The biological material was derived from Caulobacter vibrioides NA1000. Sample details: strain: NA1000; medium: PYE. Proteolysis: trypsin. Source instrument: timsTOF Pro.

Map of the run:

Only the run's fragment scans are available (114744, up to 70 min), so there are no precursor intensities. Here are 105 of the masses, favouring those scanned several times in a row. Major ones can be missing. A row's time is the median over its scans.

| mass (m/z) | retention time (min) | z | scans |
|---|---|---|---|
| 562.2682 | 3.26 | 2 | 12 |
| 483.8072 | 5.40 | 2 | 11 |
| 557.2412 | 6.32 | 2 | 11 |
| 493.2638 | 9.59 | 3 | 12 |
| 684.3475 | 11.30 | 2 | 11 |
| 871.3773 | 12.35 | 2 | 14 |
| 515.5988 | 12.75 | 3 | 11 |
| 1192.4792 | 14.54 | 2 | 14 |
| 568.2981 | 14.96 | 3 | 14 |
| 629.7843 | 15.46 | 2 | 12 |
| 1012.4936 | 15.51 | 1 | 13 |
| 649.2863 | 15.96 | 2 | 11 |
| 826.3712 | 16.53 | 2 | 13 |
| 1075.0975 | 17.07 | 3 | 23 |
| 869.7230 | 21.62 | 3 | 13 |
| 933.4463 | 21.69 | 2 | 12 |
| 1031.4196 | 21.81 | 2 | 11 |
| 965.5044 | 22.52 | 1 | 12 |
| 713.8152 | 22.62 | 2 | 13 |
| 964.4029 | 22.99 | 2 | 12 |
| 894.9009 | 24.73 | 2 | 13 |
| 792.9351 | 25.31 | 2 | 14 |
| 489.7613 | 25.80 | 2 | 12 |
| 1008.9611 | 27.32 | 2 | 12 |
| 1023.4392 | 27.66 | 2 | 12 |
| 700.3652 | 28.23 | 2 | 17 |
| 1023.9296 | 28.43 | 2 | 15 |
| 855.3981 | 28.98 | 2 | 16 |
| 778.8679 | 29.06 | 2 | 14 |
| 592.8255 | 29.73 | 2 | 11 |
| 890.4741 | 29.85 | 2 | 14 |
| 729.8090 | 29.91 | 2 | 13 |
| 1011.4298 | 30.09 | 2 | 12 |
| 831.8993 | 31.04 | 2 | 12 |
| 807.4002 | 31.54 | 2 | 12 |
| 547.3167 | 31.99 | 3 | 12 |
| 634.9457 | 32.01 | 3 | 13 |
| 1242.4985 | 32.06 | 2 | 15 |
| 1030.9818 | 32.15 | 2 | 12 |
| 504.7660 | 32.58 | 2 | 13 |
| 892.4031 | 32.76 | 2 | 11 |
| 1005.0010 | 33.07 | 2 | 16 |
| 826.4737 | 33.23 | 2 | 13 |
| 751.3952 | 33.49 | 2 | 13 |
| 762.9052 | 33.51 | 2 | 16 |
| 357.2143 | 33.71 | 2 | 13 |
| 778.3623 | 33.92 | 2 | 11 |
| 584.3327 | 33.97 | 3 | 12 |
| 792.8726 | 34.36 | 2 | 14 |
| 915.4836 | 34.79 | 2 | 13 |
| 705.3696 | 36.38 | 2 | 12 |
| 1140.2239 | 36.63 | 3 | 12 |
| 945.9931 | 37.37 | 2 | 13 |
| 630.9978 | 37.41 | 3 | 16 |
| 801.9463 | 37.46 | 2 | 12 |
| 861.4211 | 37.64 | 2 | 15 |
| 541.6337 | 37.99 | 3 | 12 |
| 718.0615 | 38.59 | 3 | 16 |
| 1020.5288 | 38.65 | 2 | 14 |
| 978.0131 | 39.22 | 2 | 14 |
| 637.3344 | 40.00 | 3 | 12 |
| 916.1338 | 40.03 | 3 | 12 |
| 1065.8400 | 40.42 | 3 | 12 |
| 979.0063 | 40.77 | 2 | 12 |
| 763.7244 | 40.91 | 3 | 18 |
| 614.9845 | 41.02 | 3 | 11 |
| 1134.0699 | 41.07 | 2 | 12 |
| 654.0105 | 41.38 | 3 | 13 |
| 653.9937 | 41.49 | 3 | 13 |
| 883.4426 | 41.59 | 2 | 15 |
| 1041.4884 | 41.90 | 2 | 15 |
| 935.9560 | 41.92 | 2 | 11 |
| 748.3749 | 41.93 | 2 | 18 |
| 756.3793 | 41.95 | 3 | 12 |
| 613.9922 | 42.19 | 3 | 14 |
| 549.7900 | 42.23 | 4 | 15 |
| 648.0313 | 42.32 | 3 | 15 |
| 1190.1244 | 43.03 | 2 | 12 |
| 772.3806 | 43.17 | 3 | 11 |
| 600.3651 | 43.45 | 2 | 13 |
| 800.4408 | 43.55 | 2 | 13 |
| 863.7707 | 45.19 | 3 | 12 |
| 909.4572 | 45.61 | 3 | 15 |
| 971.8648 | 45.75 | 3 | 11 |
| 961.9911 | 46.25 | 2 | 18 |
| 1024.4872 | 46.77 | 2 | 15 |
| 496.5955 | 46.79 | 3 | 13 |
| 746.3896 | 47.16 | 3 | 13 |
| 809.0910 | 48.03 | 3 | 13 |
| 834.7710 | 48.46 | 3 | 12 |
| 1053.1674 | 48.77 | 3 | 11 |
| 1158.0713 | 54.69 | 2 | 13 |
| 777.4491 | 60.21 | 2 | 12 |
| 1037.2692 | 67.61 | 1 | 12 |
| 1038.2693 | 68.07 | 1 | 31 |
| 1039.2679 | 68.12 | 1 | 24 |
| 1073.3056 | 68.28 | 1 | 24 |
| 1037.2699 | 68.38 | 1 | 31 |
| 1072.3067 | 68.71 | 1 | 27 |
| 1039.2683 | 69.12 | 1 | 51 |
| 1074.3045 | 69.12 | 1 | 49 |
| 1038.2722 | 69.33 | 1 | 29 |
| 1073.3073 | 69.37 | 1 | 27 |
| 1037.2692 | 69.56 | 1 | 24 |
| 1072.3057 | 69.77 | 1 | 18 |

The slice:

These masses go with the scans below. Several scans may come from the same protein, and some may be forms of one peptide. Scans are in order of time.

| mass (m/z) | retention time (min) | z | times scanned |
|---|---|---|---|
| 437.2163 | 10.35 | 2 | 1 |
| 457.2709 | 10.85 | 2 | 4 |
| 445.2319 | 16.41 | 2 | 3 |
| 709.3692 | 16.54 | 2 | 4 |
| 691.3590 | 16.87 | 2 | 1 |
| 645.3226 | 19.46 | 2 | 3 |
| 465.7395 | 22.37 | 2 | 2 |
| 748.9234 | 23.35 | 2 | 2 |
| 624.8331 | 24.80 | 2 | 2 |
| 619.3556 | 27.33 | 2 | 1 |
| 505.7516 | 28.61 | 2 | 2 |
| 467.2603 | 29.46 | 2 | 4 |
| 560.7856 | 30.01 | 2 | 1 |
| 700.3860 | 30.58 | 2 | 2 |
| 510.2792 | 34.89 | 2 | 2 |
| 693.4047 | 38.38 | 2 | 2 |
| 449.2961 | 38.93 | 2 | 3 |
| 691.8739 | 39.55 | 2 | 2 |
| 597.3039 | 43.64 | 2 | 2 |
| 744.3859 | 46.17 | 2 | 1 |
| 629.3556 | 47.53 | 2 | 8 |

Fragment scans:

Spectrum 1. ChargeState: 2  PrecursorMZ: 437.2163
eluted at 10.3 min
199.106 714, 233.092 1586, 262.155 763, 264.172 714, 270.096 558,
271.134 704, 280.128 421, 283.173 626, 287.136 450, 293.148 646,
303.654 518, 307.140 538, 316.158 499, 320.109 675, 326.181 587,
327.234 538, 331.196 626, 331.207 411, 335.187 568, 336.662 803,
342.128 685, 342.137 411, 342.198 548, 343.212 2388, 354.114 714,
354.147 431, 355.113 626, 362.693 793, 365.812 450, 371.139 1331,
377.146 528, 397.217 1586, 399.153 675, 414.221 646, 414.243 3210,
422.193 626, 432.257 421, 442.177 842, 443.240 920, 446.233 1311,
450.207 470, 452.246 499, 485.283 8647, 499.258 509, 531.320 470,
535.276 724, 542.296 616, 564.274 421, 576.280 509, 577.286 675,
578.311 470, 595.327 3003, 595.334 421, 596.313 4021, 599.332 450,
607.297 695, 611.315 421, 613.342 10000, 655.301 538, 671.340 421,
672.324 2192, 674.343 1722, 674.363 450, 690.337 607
Plausible peptides:
- EMQAAPAR (0.99)
Source protein: Alpha/beta hydrolase family protein (CCNA_03409, A0A0H3CD12)
Assigned peaks:
343.21 y3
414.24 y4
485.28 y5
613.34 y6
326.18 y3-NH3
397.22 y4-NH3
596.31 y6-NH3
371.14 b3-H2O
442.18 b4-H2O
233.09 a2

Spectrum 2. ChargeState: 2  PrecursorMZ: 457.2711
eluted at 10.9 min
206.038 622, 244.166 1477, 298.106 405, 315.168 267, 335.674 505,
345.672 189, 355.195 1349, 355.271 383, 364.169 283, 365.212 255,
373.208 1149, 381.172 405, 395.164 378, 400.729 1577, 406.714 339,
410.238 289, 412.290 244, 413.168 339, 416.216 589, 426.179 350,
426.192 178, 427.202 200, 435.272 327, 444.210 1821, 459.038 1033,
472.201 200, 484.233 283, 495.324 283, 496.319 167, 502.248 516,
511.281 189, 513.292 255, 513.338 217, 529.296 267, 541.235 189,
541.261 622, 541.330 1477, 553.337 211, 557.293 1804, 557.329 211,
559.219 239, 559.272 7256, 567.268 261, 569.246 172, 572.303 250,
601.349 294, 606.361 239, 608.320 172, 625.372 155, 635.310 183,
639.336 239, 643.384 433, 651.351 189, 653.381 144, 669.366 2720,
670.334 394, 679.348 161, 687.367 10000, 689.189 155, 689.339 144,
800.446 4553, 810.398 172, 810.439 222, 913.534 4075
Plausible peptides:
- LLKGEEPK (0.99)
Source protein: Glycerol-3-phosphate acyltransferase (plsY, B8GZK4)
Assigned peaks:
244.17 y2
373.21 y3
502.25 y4
559.27 y5
687.37 y6
800.45 y7
400.73 y7²⁺
355.27 b3
412.29 b4
541.33 b5
355.20 y3-H2O
484.23 y4-H2O
541.26 y5-H2O
670.33 y6-NH3
335.67 y6-NH3²⁺
513.34 a5
913.53 prec
315.17 internal KGE
413.17 internal GEEP
444.21 internal KGEE

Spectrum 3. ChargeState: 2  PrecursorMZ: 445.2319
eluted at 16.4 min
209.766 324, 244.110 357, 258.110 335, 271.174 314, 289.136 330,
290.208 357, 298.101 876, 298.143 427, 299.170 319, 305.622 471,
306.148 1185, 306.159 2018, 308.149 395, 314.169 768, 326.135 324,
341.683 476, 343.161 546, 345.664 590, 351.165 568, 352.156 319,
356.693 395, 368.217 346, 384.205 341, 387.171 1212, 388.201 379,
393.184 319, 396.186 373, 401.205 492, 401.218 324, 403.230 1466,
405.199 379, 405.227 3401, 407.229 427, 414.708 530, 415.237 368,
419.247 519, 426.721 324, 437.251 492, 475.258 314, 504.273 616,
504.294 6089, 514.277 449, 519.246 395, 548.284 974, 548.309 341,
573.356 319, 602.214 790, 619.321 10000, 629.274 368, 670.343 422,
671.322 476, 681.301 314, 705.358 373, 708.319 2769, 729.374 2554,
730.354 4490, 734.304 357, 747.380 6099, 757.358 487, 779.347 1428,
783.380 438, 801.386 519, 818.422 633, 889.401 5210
Plausible peptides:
- AAQDVVMR (0.99)
Source protein: Biotin synthesis protein bioC (bioC, A0A0H3C6I4)
Assigned peaks:
306.16 y2
405.23 y3
504.29 y4
619.32 y5
747.38 y6
818.42 y7
388.20 y3-NH3
729.37 y6-H2O
730.35 y6-NH3
801.39 y7-NH3
314.17 internal DVV
343.16 internal QDV

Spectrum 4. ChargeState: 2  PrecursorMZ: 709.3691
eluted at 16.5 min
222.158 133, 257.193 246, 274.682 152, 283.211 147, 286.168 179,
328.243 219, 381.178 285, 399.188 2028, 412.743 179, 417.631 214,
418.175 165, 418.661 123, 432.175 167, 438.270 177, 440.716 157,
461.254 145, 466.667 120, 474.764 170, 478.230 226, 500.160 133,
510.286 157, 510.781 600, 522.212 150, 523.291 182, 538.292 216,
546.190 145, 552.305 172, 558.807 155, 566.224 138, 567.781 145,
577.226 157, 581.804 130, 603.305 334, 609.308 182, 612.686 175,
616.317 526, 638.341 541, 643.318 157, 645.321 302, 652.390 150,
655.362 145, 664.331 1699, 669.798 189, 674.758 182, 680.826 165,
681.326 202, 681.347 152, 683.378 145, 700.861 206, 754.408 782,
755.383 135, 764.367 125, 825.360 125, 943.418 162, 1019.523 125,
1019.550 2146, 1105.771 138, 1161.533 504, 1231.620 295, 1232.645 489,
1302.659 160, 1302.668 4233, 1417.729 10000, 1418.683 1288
Plausible peptides:
- KKPAEEAPPAPDAP (0.99)
Source protein: Glycerol-3-phosphate acyltransferase (plsY, B8GZK4)
Assigned peaks:
399.19 y4
664.33 y7
1161.53 y12
645.32 y13²⁺
257.19 b2
683.38 b6
754.41 b7
474.76 b9²⁺
1019.55 b10
510.29 b10²⁺
558.81 b11²⁺
1231.62 b12
616.32 b12²⁺
1302.67 b13
381.18 y4-H2O
643.32 b13-NH3²⁺
700.86 prec-NH3²⁺
1417.73 prec
478.23 internal PPAPD

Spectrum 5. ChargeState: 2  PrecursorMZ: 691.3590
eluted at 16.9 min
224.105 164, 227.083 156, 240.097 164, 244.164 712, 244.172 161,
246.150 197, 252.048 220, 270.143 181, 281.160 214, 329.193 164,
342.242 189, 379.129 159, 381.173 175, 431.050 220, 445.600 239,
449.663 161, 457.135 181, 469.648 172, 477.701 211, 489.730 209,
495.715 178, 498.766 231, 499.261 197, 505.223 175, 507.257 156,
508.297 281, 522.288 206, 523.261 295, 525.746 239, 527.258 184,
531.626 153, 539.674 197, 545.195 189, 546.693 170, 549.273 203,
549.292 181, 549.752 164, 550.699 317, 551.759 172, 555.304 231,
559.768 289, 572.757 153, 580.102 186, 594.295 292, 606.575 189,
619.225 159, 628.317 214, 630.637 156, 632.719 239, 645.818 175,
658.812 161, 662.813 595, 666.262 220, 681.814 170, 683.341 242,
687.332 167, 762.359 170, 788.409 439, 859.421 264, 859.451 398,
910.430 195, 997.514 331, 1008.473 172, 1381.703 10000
Plausible peptides:
- SGQLHAEGASSLPK (0.90)
Source protein: Uncharacterized protein (CCNA_02533, A0A0H3CCD0)
Assigned peaks:
244.16 y2
788.41 y8
859.45 y9
498.77 y10²⁺
555.30 y11²⁺
523.26 b5
594.30 b6
762.36 b8-H2O
1381.70 prec

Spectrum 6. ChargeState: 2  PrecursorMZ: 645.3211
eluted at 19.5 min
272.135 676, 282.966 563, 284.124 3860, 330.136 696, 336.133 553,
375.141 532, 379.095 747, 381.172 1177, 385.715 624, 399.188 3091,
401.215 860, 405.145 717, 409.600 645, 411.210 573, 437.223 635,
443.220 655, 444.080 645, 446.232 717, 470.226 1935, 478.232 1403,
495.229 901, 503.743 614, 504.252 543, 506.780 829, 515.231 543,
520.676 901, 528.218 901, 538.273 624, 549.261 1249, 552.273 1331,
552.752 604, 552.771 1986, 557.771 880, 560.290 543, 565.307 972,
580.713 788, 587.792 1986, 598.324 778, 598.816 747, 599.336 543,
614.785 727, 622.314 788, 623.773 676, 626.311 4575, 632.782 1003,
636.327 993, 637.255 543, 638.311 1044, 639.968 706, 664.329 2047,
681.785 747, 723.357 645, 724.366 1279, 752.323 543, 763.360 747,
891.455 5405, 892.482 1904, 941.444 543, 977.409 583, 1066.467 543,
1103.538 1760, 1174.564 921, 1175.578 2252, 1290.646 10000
Relative to scan 4, the neutral mass is about 128.10 Da lighter. Shared peaks include scan 4's y4 and y7. Shifted by that mass, divided by the ion's charge: that scan's b7 to 626.31 (b6 here), b10 to 891.46 (b9 here), b10²⁺ to 446.23 (b9²⁺ here), b12 to 1103.54 (b11 here), b12²⁺ to 552.27 (b11²⁺ here).
Plausible peptides:
- KPAEEAPPAPDAP (0.99)
Source protein: Glycerol-3-phosphate acyltransferase (plsY, B8GZK4)
Assigned peaks:
399.19 y4
470.23 y5
664.33 y7
626.31 b6
723.36 b7
891.46 b9
446.23 b9²⁺
1103.54 b11
552.27 b11²⁺
1174.56 b12
587.79 b12²⁺
284.12 y3-H2O
381.17 y4-H2O
549.26 y6-H2O
437.22 b9-H2O²⁺
636.33 prec-H2O²⁺
478.23 internal PPAPD

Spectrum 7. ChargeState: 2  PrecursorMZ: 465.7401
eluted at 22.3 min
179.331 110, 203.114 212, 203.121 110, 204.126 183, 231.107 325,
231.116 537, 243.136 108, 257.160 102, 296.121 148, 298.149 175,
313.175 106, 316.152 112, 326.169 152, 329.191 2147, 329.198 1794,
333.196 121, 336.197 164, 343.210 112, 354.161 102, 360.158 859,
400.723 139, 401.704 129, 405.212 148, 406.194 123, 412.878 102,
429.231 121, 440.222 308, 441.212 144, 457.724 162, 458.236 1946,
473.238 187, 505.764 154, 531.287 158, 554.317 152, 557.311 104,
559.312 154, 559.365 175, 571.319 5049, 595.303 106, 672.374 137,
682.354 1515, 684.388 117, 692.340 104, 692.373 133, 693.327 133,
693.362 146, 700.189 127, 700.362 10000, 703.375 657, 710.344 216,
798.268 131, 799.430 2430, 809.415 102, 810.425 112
Plausible peptides:
- MVEIEPGR (0.99)
Source protein: Alpha/beta hydrolase family protein (CCNA_03409, A0A0H3CD12)
Assigned peaks:
329.19 y3
458.24 y4
571.32 y5
700.36 y6
799.43 y7
231.12 b2
360.16 b3
473.24 b4
440.22 y4-H2O
441.21 y4-NH3
682.35 y6-H2O
203.12 a2

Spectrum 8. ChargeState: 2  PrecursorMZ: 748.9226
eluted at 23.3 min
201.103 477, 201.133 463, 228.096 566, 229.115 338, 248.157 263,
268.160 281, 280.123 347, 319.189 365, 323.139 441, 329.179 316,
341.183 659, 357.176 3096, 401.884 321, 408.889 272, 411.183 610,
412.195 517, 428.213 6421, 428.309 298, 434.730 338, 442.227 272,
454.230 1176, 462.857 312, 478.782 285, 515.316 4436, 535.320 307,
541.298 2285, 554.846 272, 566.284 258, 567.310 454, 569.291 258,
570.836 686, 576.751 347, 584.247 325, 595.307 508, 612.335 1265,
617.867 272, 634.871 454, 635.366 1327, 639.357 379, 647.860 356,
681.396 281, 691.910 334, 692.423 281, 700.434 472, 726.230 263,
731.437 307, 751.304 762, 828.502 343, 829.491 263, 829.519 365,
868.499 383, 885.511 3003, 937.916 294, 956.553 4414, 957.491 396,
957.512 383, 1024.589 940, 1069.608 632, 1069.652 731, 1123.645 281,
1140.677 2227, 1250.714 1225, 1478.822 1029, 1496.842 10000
Plausible peptides: not identified

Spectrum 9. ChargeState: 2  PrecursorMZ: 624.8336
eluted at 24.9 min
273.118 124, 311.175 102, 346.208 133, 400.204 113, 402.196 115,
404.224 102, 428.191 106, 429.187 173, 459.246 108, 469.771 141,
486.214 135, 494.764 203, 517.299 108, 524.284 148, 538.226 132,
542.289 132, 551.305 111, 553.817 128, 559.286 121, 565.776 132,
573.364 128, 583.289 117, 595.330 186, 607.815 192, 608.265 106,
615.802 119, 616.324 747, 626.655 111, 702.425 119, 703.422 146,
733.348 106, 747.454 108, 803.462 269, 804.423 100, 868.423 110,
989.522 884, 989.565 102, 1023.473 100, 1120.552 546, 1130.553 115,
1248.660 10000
Plausible peptides:
- KMGETSVLLDR (0.99)
Source protein: Biotin synthesis protein bioC (bioC, A0A0H3C6I4)
Assigned peaks:
702.43 y6
803.46 y7
989.52 y9
1120.55 y10
733.35 b7
273.12 y2-NH3
428.19 b4-H2O
429.19 b4-NH3
616.32 prec-NH3²⁺
1248.66 prec

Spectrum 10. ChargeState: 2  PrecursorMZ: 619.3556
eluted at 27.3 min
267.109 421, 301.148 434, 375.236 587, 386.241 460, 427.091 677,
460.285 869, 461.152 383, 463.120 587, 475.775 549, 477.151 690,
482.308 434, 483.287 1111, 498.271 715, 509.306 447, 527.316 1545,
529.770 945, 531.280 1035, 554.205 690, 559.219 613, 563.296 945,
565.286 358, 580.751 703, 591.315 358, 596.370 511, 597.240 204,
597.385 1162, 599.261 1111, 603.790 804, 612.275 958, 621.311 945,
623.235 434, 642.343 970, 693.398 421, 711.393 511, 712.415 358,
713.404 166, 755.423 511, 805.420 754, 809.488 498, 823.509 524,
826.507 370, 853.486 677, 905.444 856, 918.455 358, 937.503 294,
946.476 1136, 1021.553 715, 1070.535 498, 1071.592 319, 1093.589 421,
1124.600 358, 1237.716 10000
Plausible peptides:
- LGDKIDLPPAAK (0.90)
Source protein: Alpha/beta hydrolase family protein (CCNA_03409, A0A0H3CD12)
Assigned peaks:
386.24 y4
483.29 y5
596.37 y6
711.39 y7
1124.60 y11
527.32 b5
642.34 b6
755.42 b7
693.40 y7-H2O
509.31 b5-H2O

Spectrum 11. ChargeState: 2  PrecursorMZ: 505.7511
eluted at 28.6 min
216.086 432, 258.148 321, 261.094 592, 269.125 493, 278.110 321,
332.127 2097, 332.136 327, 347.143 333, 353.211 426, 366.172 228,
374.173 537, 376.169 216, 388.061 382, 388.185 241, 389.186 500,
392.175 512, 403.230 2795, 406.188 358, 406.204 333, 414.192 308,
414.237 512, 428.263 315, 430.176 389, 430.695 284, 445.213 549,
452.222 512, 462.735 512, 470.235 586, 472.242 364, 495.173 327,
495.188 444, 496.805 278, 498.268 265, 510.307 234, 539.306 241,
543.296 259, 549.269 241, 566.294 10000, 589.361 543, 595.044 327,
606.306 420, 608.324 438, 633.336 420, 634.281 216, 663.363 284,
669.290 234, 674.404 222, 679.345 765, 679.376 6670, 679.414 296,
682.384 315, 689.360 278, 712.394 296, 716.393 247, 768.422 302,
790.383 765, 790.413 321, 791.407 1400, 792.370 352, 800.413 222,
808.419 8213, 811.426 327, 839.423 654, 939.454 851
Plausible peptides:
- AMELYVER (0.99)
Source protein: Biotin synthesis protein bioC (bioC, A0A0H3C6I4)
Assigned peaks:
403.23 y3
566.29 y4
679.38 y5
808.42 y6
939.45 y7
470.24 y7²⁺
332.13 b3
445.21 b4
549.27 y4-NH3
790.41 y6-H2O
374.17 internal MEL

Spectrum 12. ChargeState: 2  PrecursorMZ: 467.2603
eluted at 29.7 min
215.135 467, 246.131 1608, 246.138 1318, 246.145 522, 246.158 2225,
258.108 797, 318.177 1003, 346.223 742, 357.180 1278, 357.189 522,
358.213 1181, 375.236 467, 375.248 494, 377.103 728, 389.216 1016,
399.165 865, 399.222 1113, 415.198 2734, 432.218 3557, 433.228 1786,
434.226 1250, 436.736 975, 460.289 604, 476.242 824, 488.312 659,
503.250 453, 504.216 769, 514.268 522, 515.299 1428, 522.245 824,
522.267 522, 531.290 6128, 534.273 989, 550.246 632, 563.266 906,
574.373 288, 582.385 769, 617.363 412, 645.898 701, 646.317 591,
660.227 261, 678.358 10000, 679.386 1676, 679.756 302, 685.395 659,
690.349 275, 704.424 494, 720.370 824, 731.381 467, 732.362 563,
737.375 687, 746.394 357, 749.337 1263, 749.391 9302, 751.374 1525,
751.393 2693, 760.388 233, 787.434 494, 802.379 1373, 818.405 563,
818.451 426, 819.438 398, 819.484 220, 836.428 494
Plausible peptides:
- AIAFVADAR (0.99)
Source protein: Alpha/beta hydrolase family protein (CCNA_03409, A0A0H3CD12)
Assigned peaks:
246.16 y2
432.22 y4
531.29 y5
678.36 y6
749.39 y7
415.20 y4-NH3
514.27 y5-NH3
731.38 y7-H2O
732.36 y7-NH3
258.11 internal ADA
357.18 internal VADA

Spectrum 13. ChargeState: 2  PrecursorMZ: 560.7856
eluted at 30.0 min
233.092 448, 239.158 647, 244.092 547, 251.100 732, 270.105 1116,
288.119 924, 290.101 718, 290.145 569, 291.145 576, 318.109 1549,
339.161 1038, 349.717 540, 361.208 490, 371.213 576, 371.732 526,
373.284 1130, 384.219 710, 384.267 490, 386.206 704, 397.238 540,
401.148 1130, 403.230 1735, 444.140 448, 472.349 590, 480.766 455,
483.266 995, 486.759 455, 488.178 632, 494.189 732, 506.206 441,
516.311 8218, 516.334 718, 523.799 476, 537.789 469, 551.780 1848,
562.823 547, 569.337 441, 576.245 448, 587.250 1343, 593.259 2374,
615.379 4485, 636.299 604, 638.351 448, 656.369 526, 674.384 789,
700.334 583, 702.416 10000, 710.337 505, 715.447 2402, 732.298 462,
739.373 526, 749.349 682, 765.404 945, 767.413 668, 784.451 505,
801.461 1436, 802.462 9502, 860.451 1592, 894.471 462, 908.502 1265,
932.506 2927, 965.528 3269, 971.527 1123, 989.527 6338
Plausible peptides:
- MGETSVLLDR (0.99)
Source protein: Biotin synthesis protein bioC (bioC, A0A0H3C6I4)
Assigned peaks:
290.15 y2
403.23 y3
516.31 y4
615.38 y5
702.42 y6
932.51 y8
989.53 y9
318.11 b3
386.21 y3-NH3
971.53 y9-H2O
486.76 y9-NH3²⁺
401.15 b4-H2O
488.18 b5-H2O
587.25 b6-H2O
700.33 b7-H2O
551.78 prec-H2O²⁺
288.12 internal GET
Likely co-fragmented peptide: GVYSQDVILK (2+), giving y4 472.35, b7 749.35, y7 802.46, y8 965.53

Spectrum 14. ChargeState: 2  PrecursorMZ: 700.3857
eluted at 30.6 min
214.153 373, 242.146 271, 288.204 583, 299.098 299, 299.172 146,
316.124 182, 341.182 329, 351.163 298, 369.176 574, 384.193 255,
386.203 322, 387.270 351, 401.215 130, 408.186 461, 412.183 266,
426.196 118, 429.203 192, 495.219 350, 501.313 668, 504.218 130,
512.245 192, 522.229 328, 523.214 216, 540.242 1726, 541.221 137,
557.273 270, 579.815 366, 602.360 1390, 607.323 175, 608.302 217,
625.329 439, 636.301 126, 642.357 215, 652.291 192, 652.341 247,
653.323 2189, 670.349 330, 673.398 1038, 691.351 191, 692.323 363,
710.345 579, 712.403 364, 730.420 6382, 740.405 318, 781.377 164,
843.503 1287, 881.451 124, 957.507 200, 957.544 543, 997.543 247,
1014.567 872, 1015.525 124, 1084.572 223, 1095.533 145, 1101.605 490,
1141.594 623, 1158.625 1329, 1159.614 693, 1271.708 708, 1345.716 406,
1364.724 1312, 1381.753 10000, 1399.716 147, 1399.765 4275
Plausible peptides:
- QIGSGNIGATNVLR (0.99)
Source protein: Glycerol-3-phosphate acyltransferase (plsY, B8GZK4)
Assigned peaks:
288.20 y2
387.27 y3
501.31 y4
602.36 y5
673.40 y6
730.42 y7
843.50 y8
957.54 y9
1014.57 y10
1101.61 y11
1158.63 y12
579.82 y12²⁺
1271.71 y13
242.15 b2
299.17 b3
386.20 b4
557.27 b6
670.35 b7
712.40 y7-H2O
997.54 y10-NH3
1084.57 y11-NH3
1141.59 y12-NH3
369.18 b4-NH3
426.20 b5-NH3
540.24 b6-NH3
652.34 b7-H2O
653.32 b7-NH3
710.35 b8-NH3
781.38 b9-NH3
881.45 b10-H2O
1095.53 b12-NH3
214.15 a2
642.36 a7
1399.77 prec
316.12 internal GSGN

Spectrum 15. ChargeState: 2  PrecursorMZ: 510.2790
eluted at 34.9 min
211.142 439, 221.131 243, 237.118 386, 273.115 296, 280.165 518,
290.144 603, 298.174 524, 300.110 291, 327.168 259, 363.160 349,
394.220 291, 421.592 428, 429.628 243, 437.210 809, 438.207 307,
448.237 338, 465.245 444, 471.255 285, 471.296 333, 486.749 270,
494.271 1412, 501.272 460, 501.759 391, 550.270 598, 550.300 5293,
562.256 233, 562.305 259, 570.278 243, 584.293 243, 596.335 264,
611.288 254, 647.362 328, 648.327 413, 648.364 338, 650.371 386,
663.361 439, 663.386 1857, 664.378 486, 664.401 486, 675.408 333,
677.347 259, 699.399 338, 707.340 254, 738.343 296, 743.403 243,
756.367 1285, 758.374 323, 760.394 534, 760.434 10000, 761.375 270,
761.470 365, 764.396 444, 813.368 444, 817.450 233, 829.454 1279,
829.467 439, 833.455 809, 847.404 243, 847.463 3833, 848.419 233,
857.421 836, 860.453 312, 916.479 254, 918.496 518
Plausible peptides:
- TASPLLFDR (0.99)
Source protein: Biotin synthesis protein bioC (bioC, A0A0H3C6I4)
Assigned peaks:
290.14 y2
437.21 y3
550.30 y4
663.39 y5
760.43 y6
847.46 y7
918.50 y8
273.12 y2-NH3
743.40 y6-NH3
829.45 y7-H2O
501.27 prec-H2O²⁺
501.76 prec-NH3²⁺
211.14 internal PL
280.17 internal SPL-H2O
298.17 internal SPL
471.30 internal PLLF

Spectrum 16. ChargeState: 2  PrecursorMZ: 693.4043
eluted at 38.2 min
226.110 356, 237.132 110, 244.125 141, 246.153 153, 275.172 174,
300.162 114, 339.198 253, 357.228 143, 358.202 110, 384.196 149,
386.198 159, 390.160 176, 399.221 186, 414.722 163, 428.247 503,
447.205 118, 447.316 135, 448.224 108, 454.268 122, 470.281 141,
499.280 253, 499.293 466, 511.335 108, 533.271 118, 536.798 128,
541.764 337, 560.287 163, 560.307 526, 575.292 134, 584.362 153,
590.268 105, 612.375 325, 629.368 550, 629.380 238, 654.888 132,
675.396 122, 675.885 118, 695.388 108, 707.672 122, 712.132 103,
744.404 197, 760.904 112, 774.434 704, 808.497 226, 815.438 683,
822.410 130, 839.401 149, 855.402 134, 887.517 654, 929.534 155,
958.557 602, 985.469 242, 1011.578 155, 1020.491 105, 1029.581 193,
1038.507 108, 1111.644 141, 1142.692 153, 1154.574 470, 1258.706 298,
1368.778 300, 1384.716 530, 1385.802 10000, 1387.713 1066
Plausible peptides:
- KDLAAITLLGDAGK (0.99)
Source protein: Glycerol-3-phosphate acyltransferase (plsY, B8GZK4)
Assigned peaks:
275.17 y3
560.31 y6
774.43 y8
887.52 y9
958.56 y10
1029.58 y11
1142.69 y12
629.37 y13²⁺
244.13 b2
428.25 b4
499.29 b5
612.38 b6
1111.64 b11
1011.58 y11-H2O
339.20 b3-H2O
808.50 b8-H2O
1385.80 prec
399.22 internal LLGD

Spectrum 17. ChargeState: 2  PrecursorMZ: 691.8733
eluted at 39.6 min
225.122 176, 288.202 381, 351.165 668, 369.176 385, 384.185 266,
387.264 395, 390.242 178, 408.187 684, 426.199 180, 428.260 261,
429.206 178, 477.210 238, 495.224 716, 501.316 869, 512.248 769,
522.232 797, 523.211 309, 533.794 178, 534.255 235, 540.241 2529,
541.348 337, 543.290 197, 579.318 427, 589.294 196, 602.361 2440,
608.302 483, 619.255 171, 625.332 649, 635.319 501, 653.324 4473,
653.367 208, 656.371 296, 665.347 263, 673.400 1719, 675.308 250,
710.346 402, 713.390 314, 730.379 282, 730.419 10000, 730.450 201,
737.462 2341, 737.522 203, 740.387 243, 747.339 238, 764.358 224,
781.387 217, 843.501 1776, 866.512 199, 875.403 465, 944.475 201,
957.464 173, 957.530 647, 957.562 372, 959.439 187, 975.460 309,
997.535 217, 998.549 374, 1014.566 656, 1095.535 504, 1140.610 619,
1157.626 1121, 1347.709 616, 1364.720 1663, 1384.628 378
Against scan 14, the neutral mass is about 17.02 Da lighter. Recurring here: scan 14's y2, y3, y4, y5, y6, y7, y8 and y10. Moved by the same mass: that scan's b2 to 225.12, b4 to 369.18, b6 to 540.24, b7 to 653.32.
Plausible peptides:
- [-17.0265]-QIGSGNIGATNVLR (0.99)
Source protein: Glycerol-3-phosphate acyltransferase (plsY, B8GZK4)
Assigned peaks:
288.20 y2
387.26 y3
501.32 y4
602.36 y5
673.40 y6
730.42 y7
843.50 y8
1014.57 y10
225.12 b2
369.18 b4
426.20 b5
540.24 b6
653.32 b7
710.35 b8
781.39 b9
1095.54 b12
656.37 y6-NH3
713.39 y7-NH3
997.54 y10-NH3
1140.61 y12-H2O
351.17 b4-H2O
408.19 b5-H2O
522.23 b6-H2O
523.21 b6-NH3
635.32 b7-H2O
764.36 b9-NH3
512.25 a6
625.33 a7

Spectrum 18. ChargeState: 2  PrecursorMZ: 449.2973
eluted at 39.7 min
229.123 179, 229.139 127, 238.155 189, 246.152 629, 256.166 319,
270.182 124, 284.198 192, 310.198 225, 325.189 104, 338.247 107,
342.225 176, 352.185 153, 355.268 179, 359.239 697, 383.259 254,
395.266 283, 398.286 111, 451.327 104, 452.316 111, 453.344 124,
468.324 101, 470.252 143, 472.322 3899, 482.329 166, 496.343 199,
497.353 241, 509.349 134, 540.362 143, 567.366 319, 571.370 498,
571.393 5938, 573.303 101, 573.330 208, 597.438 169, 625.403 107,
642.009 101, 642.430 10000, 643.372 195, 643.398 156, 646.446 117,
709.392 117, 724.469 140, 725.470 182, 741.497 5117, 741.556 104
Plausible peptides:
- GVVAVLLAR (0.99)
Source protein: Glycerol-3-phosphate acyltransferase (plsY, B8GZK4)
Assigned peaks:
246.15 y2
359.24 y3
472.32 y4
571.39 y5
642.43 y6
741.50 y7
256.17 b3
625.40 y6-NH3
724.47 y7-NH3
238.16 b3-H2O
270.18 internal VVA
284.20 internal AVL

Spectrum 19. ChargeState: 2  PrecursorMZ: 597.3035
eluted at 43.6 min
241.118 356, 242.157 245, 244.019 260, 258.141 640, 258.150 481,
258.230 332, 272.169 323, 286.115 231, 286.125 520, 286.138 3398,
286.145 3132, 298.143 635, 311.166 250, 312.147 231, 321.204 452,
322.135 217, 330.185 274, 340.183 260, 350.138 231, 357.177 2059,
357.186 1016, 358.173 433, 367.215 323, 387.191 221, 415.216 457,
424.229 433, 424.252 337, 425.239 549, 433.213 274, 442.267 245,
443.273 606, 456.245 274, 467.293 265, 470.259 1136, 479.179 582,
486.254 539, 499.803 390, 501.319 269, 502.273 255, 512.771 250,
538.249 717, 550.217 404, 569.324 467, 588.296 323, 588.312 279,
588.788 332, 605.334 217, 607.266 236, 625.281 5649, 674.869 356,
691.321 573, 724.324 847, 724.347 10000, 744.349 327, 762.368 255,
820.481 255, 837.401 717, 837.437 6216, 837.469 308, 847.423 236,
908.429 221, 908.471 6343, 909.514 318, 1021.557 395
Plausible peptides:
- DGLAIVSDFEK (0.99)
Source protein: Alpha/beta hydrolase family protein (CCNA_03409, A0A0H3CD12)
Assigned peaks:
538.25 y4
625.28 y5
724.35 y6
837.44 y7
908.47 y8
1021.56 y9
286.14 b3
357.18 b4
470.26 b5
569.32 b6
607.27 y5-H2O
502.27 y9-H2O²⁺
258.14 a3
442.27 a5
588.30 prec-H2O²⁺
588.79 prec-NH3²⁺
415.22 internal IVSD
479.18 internal SDFE

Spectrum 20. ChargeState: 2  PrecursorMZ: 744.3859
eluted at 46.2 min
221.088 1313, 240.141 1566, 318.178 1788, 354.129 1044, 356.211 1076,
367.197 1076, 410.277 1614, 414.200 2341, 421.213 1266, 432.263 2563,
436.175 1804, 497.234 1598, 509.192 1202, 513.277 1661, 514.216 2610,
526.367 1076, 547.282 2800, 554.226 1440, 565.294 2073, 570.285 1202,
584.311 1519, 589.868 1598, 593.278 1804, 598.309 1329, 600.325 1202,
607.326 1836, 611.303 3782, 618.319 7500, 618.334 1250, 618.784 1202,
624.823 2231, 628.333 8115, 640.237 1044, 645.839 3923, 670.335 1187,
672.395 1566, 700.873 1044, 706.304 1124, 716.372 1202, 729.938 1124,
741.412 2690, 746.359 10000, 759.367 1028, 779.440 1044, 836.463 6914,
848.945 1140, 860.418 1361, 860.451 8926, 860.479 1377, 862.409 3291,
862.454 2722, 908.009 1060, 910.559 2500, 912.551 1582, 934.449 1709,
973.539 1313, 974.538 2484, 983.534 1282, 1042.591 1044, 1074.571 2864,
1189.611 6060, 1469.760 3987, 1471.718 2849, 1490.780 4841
Plausible peptides:
- ANIDTLIEADLSGR (0.99)
Source protein: Biotin synthesis protein bioC (bioC, A0A0H3C6I4)
Assigned peaks:
432.26 y4
547.28 y5
618.32 y6
860.45 y8
973.54 y9
1074.57 y10
1189.61 y11
414.20 b4
628.33 b6
741.41 b7
497.23 b5-H2O
611.30 b6-NH3

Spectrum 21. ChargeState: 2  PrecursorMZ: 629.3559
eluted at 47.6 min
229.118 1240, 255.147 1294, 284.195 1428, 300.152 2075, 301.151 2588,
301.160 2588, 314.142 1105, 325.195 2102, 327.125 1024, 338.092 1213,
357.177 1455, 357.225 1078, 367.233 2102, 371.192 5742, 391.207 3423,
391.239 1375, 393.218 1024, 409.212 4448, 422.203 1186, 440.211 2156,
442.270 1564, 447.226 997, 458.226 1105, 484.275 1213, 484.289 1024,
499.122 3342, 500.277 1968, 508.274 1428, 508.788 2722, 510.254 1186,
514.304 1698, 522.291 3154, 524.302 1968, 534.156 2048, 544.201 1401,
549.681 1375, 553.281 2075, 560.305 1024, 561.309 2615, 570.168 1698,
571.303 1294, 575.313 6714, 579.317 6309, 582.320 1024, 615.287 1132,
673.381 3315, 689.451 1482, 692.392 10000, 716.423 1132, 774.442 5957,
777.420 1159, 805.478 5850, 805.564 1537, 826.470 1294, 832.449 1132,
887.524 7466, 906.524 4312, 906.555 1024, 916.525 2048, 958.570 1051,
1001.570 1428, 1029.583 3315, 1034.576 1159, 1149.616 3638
Against scan 16, this peptide measures about 128.10 Da lighter. The peaks in common include that scan's y6, y8, y9, y10 and y11. Moved by the same mass: that scan's b4 to 300.15 (b3 here), b5 to 371.19 (b4 here), b6 to 484.28 (b5 here).
Plausible peptides:
- DLAAITLLGDAGK (0.99)
Source protein: Glycerol-3-phosphate acyltransferase (plsY, B8GZK4)
Assigned peaks:
447.23 y5
560.31 y6
673.38 y7
774.44 y8
887.52 y9
958.57 y10
1029.58 y11
229.12 b2
300.15 b3
371.19 b4
484.28 b5
284.20 internal LLG
357.18 internal LGDA

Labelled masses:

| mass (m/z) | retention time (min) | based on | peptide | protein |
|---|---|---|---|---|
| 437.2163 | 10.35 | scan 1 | EMQAAPAR | Alpha/beta hydrolase family protein (A0A0H3CD12) |
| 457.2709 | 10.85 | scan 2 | LLKGEEPK | plsY |
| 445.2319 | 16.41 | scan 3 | AAQDVVMR | bioC |
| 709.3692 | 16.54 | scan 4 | KKPAEEAPPAPDAP | plsY |
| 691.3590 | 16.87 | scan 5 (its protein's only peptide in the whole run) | SGQLHAEGASSLPK | Uncharacterized protein (A0A0H3CCD0) (rests on one peptide) |
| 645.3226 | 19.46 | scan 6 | KPAEEAPPAPDAP | plsY |
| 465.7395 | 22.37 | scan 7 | MVEIEPGR | Alpha/beta hydrolase family protein (A0A0H3CD12) |
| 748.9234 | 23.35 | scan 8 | unknown | - |
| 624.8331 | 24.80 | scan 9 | KMGETSVLLDR | bioC |
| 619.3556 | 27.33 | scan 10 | LGDKIDLPPAAK | Alpha/beta hydrolase family protein (A0A0H3CD12) |
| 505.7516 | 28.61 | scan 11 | AMELYVER | bioC |
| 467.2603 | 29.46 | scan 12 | AIAFVADAR | Alpha/beta hydrolase family protein (A0A0H3CD12) |
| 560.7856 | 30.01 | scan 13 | MGETSVLLDR | bioC |
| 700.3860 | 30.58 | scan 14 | QIGSGNIGATNVLR | plsY |
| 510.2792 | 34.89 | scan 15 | TASPLLFDR | bioC |
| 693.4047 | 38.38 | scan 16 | KDLAAITLLGDAGK | plsY |
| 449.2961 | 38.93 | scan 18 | GVVAVLLAR | plsY |
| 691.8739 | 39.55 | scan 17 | [-17.0265]-QIGSGNIGATNVLR | plsY |
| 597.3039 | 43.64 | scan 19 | DGLAIVSDFEK | Alpha/beta hydrolase family protein (A0A0H3CD12) |
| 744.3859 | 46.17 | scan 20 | ANIDTLIEADLSGR | bioC |
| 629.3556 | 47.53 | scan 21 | DLAAITLLGDAGK | plsY |

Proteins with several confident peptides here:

- Scans 1, 7, 10, 12 and 19: 5 peptides of Alpha/beta hydrolase family protein (CCNA_03409, A0A0H3CD12). These scans cover residues 38-45, 107-117, 201-212, 270-277 and 307-315 of its 318 residues.
- Scans 2, 4, 6, 14, 16, 17, 18 and 21: 7 peptides of Glycerol-3-phosphate acyltransferase (plsY, B8GZK4). These scans cover residues 42-55, 59-81, 194-201 and 205-218 of its 218 residues.
- Scans 3, 9, 11, 13, 15 and 20: 6 peptides of Biotin synthesis protein bioC (bioC, A0A0H3C6I4). These scans cover residues 2-10, 34-41, 73-86, 218-228 and 241-248 of its 303 residues.